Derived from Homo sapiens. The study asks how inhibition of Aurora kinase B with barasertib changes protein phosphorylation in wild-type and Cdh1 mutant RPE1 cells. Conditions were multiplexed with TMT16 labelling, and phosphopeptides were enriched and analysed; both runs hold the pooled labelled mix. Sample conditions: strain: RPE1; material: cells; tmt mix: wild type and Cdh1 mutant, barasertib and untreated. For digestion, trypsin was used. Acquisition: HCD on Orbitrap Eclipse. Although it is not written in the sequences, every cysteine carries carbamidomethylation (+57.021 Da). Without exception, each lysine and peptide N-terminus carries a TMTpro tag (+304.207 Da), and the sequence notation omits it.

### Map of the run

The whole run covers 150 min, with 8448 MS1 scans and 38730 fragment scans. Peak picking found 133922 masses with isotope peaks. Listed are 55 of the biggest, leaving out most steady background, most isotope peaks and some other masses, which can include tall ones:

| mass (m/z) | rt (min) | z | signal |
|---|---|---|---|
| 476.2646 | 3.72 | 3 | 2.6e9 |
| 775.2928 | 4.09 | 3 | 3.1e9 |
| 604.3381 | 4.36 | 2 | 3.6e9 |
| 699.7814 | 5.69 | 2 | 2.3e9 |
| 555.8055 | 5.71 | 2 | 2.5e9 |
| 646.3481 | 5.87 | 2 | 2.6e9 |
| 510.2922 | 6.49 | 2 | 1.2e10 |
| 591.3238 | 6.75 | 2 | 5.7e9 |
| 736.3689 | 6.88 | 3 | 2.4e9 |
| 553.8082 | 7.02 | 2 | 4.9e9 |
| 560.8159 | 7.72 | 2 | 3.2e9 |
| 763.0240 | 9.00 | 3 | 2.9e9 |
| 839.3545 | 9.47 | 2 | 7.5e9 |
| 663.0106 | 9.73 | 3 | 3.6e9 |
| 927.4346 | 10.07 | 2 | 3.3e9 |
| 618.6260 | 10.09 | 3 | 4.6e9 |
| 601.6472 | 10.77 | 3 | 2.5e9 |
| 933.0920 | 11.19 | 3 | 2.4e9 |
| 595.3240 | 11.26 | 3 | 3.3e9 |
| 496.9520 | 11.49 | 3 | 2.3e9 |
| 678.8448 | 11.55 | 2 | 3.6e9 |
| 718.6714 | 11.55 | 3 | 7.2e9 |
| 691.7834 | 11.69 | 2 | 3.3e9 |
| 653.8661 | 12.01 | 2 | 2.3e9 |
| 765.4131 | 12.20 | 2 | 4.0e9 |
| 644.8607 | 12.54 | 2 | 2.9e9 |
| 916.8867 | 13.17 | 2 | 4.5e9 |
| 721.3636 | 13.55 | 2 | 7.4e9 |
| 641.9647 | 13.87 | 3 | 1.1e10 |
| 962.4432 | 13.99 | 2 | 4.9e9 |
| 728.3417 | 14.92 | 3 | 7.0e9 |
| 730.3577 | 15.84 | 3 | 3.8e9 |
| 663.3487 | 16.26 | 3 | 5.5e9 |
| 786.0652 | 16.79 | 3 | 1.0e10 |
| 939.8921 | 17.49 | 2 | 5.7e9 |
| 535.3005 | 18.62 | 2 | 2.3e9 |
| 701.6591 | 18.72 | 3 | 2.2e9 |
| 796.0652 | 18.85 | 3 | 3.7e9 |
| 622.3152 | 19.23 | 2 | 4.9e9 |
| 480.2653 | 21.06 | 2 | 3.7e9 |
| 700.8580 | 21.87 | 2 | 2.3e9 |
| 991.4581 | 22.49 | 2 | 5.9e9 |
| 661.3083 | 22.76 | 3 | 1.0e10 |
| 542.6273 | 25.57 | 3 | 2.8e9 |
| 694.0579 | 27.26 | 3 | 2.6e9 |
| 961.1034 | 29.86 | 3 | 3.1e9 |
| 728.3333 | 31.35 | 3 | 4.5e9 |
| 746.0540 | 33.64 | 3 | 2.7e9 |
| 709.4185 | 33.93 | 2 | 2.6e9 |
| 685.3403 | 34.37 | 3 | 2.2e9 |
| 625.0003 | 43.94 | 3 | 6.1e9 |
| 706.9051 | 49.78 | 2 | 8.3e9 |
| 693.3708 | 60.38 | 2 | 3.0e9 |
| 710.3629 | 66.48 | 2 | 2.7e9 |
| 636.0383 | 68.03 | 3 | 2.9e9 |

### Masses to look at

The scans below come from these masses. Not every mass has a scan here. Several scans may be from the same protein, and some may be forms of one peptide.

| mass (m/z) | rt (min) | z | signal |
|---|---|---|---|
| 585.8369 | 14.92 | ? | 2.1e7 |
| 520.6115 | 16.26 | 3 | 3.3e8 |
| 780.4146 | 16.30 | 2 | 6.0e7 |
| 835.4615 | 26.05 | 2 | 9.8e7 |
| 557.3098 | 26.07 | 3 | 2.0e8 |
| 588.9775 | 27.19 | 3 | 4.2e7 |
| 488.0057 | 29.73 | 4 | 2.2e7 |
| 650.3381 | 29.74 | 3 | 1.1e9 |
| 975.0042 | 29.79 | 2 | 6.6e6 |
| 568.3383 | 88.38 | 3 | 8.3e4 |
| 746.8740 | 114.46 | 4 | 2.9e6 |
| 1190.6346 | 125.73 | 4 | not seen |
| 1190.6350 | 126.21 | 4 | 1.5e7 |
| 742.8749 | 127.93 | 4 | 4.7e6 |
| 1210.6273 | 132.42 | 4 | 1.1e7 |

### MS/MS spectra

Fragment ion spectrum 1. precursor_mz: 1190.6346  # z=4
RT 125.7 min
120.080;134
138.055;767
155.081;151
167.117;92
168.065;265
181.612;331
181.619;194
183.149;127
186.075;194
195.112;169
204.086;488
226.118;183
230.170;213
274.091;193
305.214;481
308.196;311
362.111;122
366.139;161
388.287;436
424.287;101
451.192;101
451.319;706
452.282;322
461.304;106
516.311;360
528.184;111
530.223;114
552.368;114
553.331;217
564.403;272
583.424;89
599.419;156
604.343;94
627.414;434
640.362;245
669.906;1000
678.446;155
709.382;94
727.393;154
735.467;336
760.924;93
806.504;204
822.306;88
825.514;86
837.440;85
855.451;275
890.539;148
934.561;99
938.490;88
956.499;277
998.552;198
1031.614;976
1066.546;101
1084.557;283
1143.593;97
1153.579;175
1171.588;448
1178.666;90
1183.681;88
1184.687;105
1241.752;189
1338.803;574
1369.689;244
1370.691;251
ID: FTSSQTQSPTPPKPPS(ph)PSFELGLSSFPPLPGAAGNLK (weak, 60%); else FTSSQTQSPTPPKPPSPS(ph)FELGLSSFPPLPGAAGNLK (very weak, 15%); else FTSSQTQSPTPPKPPSPSFELGLS(ph)SFPPLPGAAGNLK (very weak, 10%); else FTSSQTQSPTPPKPPSPSFELGLSS(ph)FPPLPGAAGNLK (very weak, 5%)
Ions assigned, taking the likeliest candidate: y(11)++ (669.906), y(8) (1031.614), y(1) (451.319), y(11) (1338.803), intact tag (305.214), b(8) (1171.588), internal-PPK (627.414), y(8)++ (516.311), y(4) (735.467), b(1) (452.282), internal-PPL (308.196), b(7) (1084.557), b(6) (956.499), b(5) (855.451), y(2) (564.403), b(10) isotope (1370.691), b(3) (640.362), b(10) (1369.689), b(2) (553.331), y(5) (806.504), b(13)++ (998.552), y(10) (1241.752), internal-PGA (226.118), b(8)-H2O (1153.579), internal-PP (195.112), y(3) (678.446), b(4) (727.393), internal-PG (155.081), imm(F) (120.080), internal-PPS(ph) (362.111), b(7)-H2O (1066.546), a(1) (424.287), y(7) (934.561), a(8) (1143.593), b(4)-H2O (709.382), internal-PP-CO (167.117), b(6)-H2O (938.490), internal-PTPPK (825.514), b(5)-H2O (837.440)

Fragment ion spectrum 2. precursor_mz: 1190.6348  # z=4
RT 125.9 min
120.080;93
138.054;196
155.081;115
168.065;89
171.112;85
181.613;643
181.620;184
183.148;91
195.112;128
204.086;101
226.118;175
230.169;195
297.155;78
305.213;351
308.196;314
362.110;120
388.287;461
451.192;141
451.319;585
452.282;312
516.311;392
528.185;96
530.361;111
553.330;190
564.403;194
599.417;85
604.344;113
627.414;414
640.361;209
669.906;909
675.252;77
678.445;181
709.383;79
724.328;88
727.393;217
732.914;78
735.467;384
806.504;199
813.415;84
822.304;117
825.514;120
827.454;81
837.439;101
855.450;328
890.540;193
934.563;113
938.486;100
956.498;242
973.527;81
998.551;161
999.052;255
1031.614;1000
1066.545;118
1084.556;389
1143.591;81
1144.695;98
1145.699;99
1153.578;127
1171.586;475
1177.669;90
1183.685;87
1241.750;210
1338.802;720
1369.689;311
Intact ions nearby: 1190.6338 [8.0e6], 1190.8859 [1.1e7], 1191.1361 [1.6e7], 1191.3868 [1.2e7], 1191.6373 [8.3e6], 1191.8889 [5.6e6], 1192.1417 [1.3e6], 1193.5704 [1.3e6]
ID: FTSSQTQSPTPPKPPS(ph)PSFELGLSSFPPLPGAAGNLK (moderate, 65%); else FTSSQTQSPTPPKPPSPS(ph)FELGLSSFPPLPGAAGNLK (very weak, 15%); else FTSSQTQSPTPPKPPSPSFELGLS(ph)SFPPLPGAAGNLK (very weak, 10%); else FTSSQTQSPTPPKPPSPSFELGLSS(ph)FPPLPGAAGNLK (very weak, 5%)
Ions assigned, taking the likeliest candidate: y(8) (1031.614), y(11)++ (669.906), y(11) (1338.802), y(1) (451.319), b(8) (1171.586), internal-PPK (627.414), y(8)++ (516.311), b(7) (1084.556), y(4) (735.467), intact tag (305.213), b(5) (855.450), internal-PPL (308.196), b(1) (452.282), b(10) (1369.689), b(13)++ isotope (999.052), b(6) (956.498), b(4) (727.393), y(10) (1241.750), b(3) (640.361), y(5) (806.504), y(2) (564.403), b(2) (553.330), y(3) (678.445), internal-PGA (226.118), b(13)++ (998.551), internal-PP (195.112), b(8)-H2O (1153.578), internal-PTPPK (825.514), internal-PPS(ph) (362.110), b(7)-H2O (1066.545), internal-PG (155.081), y(7) (934.563), internal-PK (530.361), b(5)-H2O (837.439), b(6)-H2O (938.486), y(9) isotope (1145.699), y(9) (1144.695), imm(F) (120.080), internal-LG (171.112), a(8) (1143.591), a(5) (827.454), b(4)-H2O (709.383), internal-PGAA (297.155)

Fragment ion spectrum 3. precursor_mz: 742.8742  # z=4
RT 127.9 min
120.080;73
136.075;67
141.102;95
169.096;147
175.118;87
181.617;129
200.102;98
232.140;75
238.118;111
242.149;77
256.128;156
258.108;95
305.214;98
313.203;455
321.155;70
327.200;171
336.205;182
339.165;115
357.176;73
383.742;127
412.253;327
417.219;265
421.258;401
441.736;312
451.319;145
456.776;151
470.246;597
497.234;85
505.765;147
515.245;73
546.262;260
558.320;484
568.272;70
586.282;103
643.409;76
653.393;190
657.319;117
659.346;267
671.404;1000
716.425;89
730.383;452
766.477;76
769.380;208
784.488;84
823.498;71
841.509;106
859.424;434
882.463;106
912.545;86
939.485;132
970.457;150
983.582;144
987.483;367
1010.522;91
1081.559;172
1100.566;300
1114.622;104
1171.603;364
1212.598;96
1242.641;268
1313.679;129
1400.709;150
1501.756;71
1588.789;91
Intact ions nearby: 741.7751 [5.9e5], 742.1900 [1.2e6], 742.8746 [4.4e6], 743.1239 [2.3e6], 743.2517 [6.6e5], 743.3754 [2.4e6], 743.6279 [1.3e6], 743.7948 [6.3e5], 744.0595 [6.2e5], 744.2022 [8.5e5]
ID: PS(ph)SLLGAAMPASTSAAALQEALENAGR (moderate, 65%); else PSS(ph)LLGAAMPASTSAAALQEALENAGR (very weak, 35%)
Ions assigned, taking the likeliest candidate: b(4)-H3PO4 (671.404), b(3)-H3PO4 (558.320), y(7) (730.383), y(8) (859.424), y(9) (987.483), y(11) (1171.603), y(10) (1100.566), y(12) (1242.641), y(6) (659.346), y(4) (417.219), y(5) (546.262), b(4) (769.380), b(8) (1081.559), internal-AAAL (327.200), internal-PAS (256.128), y(9)-NH3 (970.457), y(14) (1400.709), internal-PA (169.096), b(8)-H3PO4 (983.582), b(6) (939.485), y(13) (1313.679), internal-LEN-H2O (339.165), internal-PAS-H2O (238.118), b(6)-H3PO4 (841.509), b(5) (882.463), b(9)-H3PO4 (1114.622), intact tag (305.214), internal-GAA (200.102), b(9) (1212.598), internal-QE (258.108), internal-PA-CO (141.102), y(16) (1588.789), b(7) (1010.522), y(1) (175.118), b(7)-H3PO4 (912.545), b(5)-H3PO4 (784.488), internal-LQ (242.149), y(2) (232.140), internal-LEN (357.176), internal-PASTSA (515.245), y(15) (1501.756)

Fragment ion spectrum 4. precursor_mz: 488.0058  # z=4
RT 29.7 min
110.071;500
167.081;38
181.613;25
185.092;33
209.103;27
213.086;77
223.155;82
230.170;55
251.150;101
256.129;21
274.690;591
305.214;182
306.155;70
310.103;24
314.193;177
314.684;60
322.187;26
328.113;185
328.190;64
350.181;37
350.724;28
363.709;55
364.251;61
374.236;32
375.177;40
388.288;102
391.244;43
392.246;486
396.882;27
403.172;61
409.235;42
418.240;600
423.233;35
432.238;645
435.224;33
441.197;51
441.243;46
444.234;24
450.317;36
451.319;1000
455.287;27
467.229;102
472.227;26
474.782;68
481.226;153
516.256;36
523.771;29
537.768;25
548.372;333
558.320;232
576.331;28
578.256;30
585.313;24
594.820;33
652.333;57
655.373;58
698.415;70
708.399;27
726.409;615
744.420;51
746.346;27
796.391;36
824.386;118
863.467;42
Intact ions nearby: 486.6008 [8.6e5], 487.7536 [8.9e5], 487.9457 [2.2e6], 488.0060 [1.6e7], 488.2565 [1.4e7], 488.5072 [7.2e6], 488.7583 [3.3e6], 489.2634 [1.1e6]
ID: SPS(ph)PAHLPDDPK (very strong, 98%)
Ions assigned: y(1) (451.319), b(6)-H3PO4++ (432.238), b(5)-H3PO4 (726.409), y(2)++ (274.690), imm(H) (110.071), b(1) (392.246), y(2) (548.372), b(3)-H3PO4 (558.320), internal-PDD (328.113), intact tag (305.214), b(6)++ (481.226), b(5) (824.386), internal-HL (251.150), internal-HL-CO (223.155), internal-PD (213.086), internal-PAH (306.155), a(1) (364.251), b(4)-H3PO4 (655.373), b(10)-H3PO4++ (652.333), internal-LPDD (441.197), b(6)-H3PO4 (863.467), a(5) (796.391), b(9)-H3PO4++ (594.820), internal-PD-CO (185.092), internal-AH (209.103), internal-AHL (322.187), b(7)++ (537.768)

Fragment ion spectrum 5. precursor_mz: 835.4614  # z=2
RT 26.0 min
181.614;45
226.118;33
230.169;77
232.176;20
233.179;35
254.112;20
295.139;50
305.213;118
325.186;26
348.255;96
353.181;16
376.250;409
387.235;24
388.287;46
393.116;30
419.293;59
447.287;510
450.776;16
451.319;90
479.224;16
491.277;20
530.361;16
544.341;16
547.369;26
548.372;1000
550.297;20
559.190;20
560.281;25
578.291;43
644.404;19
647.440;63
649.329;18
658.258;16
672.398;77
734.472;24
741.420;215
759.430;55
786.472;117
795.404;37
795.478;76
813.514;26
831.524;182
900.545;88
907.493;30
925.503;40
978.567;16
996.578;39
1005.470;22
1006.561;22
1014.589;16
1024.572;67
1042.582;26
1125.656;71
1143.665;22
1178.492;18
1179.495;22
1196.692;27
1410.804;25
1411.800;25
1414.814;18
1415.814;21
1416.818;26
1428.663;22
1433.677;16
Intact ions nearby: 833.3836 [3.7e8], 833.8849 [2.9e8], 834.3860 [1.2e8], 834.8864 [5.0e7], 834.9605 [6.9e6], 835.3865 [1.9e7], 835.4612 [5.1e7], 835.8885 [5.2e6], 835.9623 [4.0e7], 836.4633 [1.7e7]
ID: AAPQS(ph)PSVPK (very strong, 99%)
Ions assigned: y(2) (548.372), b(2) (447.287), b(1) (376.250), b(5)-H3PO4 (741.420), y(5) (831.524), intact tag (305.213), prec-H3PO4++ (786.472), a(1) (348.255), y(1) (451.319), y(6)-H3PO4 (900.545), b(4) (672.398), y(8)-H3PO4 (1125.656), b(8)-H3PO4 (1024.572), y(3) (647.440), a(2) (419.293), b(7)-H3PO4 (925.503), internal-PQ (226.118), internal-PQS(ph) (393.116), y(9)-H3PO4 (1196.692), y(5)-H2O (813.514), y(4) (734.472), b(7)-H2O (1005.470), a(4) (644.404), b(3) (544.341), y(2)-H2O (530.361), y(6)-H3PO4++ (450.776)

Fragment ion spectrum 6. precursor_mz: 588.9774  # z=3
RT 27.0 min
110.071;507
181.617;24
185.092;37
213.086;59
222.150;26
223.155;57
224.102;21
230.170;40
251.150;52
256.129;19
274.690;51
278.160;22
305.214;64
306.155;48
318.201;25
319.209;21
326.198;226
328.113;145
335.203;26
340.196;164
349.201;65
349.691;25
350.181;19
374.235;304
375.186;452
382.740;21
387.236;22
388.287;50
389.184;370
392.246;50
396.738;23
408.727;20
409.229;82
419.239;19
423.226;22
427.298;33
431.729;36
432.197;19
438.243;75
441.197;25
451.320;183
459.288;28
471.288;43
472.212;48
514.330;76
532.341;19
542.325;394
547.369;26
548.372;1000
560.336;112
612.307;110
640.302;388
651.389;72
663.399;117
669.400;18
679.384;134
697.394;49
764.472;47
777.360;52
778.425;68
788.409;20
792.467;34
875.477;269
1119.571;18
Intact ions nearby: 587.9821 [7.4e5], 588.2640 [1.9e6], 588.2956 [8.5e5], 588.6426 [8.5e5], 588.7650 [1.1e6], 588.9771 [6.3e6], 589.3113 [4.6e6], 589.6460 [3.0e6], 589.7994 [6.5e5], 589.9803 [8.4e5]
Compared with scan 4, this peptide measures about 184.08 Da lighter. Shared peaks include scan 4's y(1), y(2) and y(2)++. Moved by the same mass, divided by the ion's charge: that scan's b(5) to 640.302 (b(3) here), b(6)++ to 389.184 (b(4)++ here).
ID: S(ph)PAHLPDDPK (very strong, 99%)
Ions assigned: y(2) (548.372), imm(H) (110.071), b(3)-H3PO4 (542.325), b(3) (640.302), b(4)++ (389.184), y(5) (875.477), y(1) (451.320), b(4)-H3PO4++ (340.196), internal-PDD (328.113), b(4)-H3PO4 (679.384), y(3) (663.399), a(3) (612.307), y(5)++ (438.243), y(4) (778.425), intact tag (305.214), internal-PD (213.086), internal-HL-CO (223.155), internal-HL (251.150), b(4) (777.360), y(2)++ (274.690), b(1) (472.212), internal-PAH (306.155), b(2)-H3PO4 (471.288), internal-PD-CO (185.092), b(5)-H3PO4 (792.467), internal-LPDD (441.197), b(5)-H3PO4++ (396.738), internal-PAHL (419.239), b(8)-H3PO4 (1119.571)

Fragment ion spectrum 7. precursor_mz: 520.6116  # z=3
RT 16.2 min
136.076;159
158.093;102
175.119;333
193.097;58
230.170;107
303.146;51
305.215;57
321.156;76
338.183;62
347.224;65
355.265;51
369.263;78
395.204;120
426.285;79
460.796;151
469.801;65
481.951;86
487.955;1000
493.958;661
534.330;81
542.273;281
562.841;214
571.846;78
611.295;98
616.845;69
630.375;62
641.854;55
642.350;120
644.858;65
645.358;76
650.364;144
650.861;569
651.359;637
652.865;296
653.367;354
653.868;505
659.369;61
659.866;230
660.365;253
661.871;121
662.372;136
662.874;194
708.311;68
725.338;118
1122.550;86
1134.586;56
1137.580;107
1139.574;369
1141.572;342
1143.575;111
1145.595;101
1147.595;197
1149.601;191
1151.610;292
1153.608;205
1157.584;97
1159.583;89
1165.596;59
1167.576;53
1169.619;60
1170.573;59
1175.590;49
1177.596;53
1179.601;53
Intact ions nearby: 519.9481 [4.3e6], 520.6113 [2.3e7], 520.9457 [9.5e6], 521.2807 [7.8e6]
ID: KNS(ph)FGYR (very strong, 99%)
Ions assigned: prec-H3PO4+++ (487.955), y(1) (175.119), y(4) (542.273), b(5)-H3PO4++ (562.841), imm(Y) (136.076), b(3)-H3PO4++ (460.796), y(3) (395.204), y(6)-H3PO4 (725.338), y(1)-NH3 (158.093), y(5)-H3PO4 (611.295), b(4)-H3PO4++ (534.330), b(2)++ (426.285), b(1)++ (369.263), y(2)-NH3 (321.156), y(2) (338.183), intact tag (305.215)

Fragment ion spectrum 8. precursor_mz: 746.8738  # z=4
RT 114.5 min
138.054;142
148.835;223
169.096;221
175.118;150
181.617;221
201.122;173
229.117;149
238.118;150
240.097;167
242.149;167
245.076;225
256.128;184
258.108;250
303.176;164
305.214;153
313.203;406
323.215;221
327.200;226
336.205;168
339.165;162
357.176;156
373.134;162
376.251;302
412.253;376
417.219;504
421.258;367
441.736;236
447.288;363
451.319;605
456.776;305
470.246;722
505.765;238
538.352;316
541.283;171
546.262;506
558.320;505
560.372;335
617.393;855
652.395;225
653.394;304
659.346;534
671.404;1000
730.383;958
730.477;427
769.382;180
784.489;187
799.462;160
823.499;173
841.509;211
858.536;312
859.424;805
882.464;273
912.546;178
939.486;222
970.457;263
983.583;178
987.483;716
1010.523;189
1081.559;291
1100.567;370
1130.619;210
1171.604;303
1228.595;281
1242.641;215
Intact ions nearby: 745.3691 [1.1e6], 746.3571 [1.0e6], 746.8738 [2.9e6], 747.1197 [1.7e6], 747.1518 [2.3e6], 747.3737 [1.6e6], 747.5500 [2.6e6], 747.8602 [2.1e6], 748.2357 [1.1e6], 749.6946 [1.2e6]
ID: PS(ph)SLLGAAM(ox)PASTSAAALQEALENAGR (moderate, 65%); else PSS(ph)LLGAAM(ox)PASTSAAALQEALENAGR (very weak, 35%)
Ions assigned, taking the likeliest candidate: b(4)-H3PO4 (671.404), y(7) (730.383), y(8) (859.424), y(9) (987.483), y(6) (659.346), y(5) (546.262), b(3)-H3PO4 (558.320), y(4) (417.219), y(10) (1100.567), y(11) (1171.604), b(8) (1081.559), b(9) (1228.595), b(5) (882.464), y(9)-NH3 (970.457), internal-QE (258.108), internal-AAAL (327.200), b(6) (939.486), internal-PA (169.096), y(12) (1242.641), b(6)-H3PO4 (841.509), b(9)-H3PO4 (1130.619), b(7) (1010.523), b(5)-H3PO4 (784.489), internal-PAS (256.128), b(4) (769.382), b(8)-H3PO4 (983.583), b(7)-H3PO4 (912.546), internal-SL (201.122), internal-QE-H2O (240.097), internal-LQ (242.149), y(3) (303.176), internal-LEN-H2O (339.165), internal-LEN (357.176), intact tag (305.214), internal-PAS-H2O (238.118), y(1) (175.118)

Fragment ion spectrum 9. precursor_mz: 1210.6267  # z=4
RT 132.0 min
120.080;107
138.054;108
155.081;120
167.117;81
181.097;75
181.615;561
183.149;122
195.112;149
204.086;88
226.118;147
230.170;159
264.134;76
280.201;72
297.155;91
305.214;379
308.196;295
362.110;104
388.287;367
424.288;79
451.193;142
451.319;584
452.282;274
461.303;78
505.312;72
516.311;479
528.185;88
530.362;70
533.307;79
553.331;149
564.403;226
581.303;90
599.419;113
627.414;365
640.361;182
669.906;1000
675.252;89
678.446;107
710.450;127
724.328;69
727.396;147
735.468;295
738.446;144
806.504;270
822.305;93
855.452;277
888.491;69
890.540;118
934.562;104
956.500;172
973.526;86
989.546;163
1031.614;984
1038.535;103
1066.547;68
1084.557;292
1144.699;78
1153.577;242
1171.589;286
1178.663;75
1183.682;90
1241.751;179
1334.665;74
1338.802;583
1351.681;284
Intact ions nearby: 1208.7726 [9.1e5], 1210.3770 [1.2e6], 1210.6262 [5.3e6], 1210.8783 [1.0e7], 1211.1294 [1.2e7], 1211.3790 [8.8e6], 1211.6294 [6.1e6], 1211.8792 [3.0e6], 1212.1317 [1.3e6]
ID: FTSSQTQSPT(ph)PPKPPS(ph)PSFELGLSSFPPLPGAAGNLK (weak, 55%); else FTSSQTQSPT(ph)PPKPPSPS(ph)FELGLSSFPPLPGAAGNLK (very weak, 15%); else FTSSQTQSPT(ph)PPKPPSPSFELGLS(ph)SFPPLPGAAGNLK (very weak, 15%); else FTSSQTQSPT(ph)PPKPPSPSFELGLSS(ph)FPPLPGAAGNLK (very weak, 5%)
Ions assigned, taking the likeliest candidate: y(11)++ (669.906), y(8) (1031.614), y(1) (451.319), y(11) (1338.802), y(8)++ (516.311), intact tag (305.214), internal-PPK (627.414), internal-PPL (308.196), y(4) (735.468), b(7) (1084.557), b(8) (1171.589), b(10)-H3PO4 (1351.681), b(5) (855.452), b(1) (452.282), y(5) (806.504), b(8)-H2O (1153.577), y(2) (564.403), b(3) (640.361), y(10) (1241.751), b(6) (956.500), b(13)-H3PO4++ (989.546), internal-PP (195.112), b(2) (553.331), internal-PGA (226.118), b(4) (727.396), internal-PG (155.081), imm(F) (120.080), y(3) (678.446), internal-PPS(ph) (362.110), y(7) (934.562), b(13)++ (1038.535), internal-PGAA (297.155), internal-PP-CO (167.117), a(1) (424.288), internal-PPLPGA (533.307), y(9) (1144.699), internal-PK (530.362), b(7)-H2O (1066.547)

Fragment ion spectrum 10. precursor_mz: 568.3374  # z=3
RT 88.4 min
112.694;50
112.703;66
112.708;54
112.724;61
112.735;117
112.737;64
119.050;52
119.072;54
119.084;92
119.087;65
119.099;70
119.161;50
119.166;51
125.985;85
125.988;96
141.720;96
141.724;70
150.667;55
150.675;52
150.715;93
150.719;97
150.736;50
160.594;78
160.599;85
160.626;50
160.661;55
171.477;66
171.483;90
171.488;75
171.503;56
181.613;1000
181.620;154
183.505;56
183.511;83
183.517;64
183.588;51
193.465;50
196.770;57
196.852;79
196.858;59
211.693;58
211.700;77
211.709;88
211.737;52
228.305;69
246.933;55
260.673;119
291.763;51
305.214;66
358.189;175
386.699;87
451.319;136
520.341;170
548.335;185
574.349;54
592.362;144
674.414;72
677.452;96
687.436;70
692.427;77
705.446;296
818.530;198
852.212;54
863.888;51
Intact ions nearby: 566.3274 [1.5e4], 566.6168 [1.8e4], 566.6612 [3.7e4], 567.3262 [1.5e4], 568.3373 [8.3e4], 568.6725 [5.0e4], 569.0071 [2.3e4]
ID: LSSLIIGPS(ph)K (very strong, 99%)
Ions assigned: b(4) (705.446), b(5) (818.530), y(3)++ (358.189), y(2)-H3PO4 (520.341), b(3) (592.362), y(1) (451.319), y(2)-H3PO4++ (260.673), a(4) (677.452), y(4)++ (386.699), y(4)-H3PO4 (674.414), b(4)-H2O (687.436), intact tag (305.214), b(3)-H2O (574.349)

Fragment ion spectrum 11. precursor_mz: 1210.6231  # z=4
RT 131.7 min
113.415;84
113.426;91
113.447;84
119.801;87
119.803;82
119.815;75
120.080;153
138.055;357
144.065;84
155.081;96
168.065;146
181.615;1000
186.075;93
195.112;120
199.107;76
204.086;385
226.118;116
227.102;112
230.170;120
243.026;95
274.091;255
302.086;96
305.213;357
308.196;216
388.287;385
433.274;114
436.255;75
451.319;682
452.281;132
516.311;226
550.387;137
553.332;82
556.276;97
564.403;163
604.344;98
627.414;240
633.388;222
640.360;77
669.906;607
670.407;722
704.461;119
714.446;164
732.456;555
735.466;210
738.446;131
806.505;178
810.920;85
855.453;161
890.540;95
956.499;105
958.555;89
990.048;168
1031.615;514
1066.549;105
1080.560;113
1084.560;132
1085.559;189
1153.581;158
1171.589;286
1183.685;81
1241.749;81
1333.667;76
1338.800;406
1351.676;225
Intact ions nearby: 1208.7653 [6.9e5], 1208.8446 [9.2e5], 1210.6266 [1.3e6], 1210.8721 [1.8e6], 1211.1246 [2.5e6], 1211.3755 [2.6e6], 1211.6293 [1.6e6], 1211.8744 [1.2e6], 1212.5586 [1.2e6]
ID: FTSSQTQSPT(ph)PPKPPS(ph)PSFELGLSSFPPLPGAAGNLK (weak, 40%); else FTSSQTQSPT(ph)PPKPPSPS(ph)FELGLSSFPPLPGAAGNLK (very weak, 10%); else FTSSQTQSPT(ph)PPKPPSPSFELGLS(ph)SFPPLPGAAGNLK (very weak, 10%); else FTSSQTQSPTPPKPPS(ph)PSFELGLS(ph)SFPPLPGAAGNLK (very weak, 5%)
Ions assigned, taking the likeliest candidate: y(11)++ isotope (670.407), y(1) (451.319), y(11)++ (669.906), y(8) (1031.615), y(11) (1338.800), intact tag (305.213), b(8) (1171.589), internal-PPK (627.414), y(8)++ (516.311), b(10)-H3PO4 (1351.676), internal-PPL (308.196), y(4) (735.466), y(5) (806.505), y(2) (564.403), b(5) (855.453), b(8)-H2O (1153.581), imm(F) (120.080), b(7) (1084.560), b(1) (452.281), internal-PGA (226.118), b(7)-H2O (1066.549), b(6) (956.499), b(2) (553.332), y(10) (1241.749), b(3) (640.360), internal-PLPGA (436.255)

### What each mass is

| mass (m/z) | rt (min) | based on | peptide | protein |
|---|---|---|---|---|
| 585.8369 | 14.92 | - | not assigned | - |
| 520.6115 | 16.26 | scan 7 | KNS(ph)FGYR | LARP4B |
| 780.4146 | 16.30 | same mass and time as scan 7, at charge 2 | KNS(ph)FGYR | LARP4B |
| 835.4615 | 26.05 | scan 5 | AAPQS(ph)PSVPK | NUP155 |
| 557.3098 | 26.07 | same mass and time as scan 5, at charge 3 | AAPQS(ph)PSVPK | NUP155 |
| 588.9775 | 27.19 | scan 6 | S(ph)PAHLPDDPK | LARP4B |
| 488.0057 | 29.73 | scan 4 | SPS(ph)PAHLPDDPK | LARP4B |
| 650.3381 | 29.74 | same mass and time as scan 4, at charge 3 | SPS(ph)PAHLPDDPK | LARP4B |
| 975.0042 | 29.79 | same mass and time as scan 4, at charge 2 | SPS(ph)PAHLPDDPK | LARP4B |
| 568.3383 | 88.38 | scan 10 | LSSLIIGPS(ph)K | LARP4B |
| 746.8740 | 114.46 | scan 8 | PS(ph)SLLGAAM(ox)PASTSAAALQEALENAGR (site uncertain) | NUP155 |
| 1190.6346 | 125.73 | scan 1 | FTSSQTQSPTPPKPPS(ph)PSFELGLSSFPPLPGAAGNLK (site uncertain) | LARP4B |
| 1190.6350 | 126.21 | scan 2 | FTSSQTQSPTPPKPPS(ph)PSFELGLSSFPPLPGAAGNLK (site uncertain) | LARP4B |
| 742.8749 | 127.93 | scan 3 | PS(ph)SLLGAAMPASTSAAALQEALENAGR (site uncertain) | NUP155 |
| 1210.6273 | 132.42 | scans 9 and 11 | FTSSQTQSPT(ph)PPKPPS(ph)PSFELGLSSFPPLPGAAGNLK (site uncertain) | LARP4B |

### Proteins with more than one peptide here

- Scans 1, 2, 4, 6, 7, 9 and 10: 5 peptides of La-related protein 4B (LARP4B, Q92615). These scans cover residues 496-502, 509-545, 554-563 and 599-610 of its 738 residues. Scan 11 may belong here too.
- Scans 3, 5 and 8: 2 peptides of Nuclear pore complex protein Nup155 (NUP155, O75694). These scans cover residues 2-28 and 988-997 of its 1391 residues.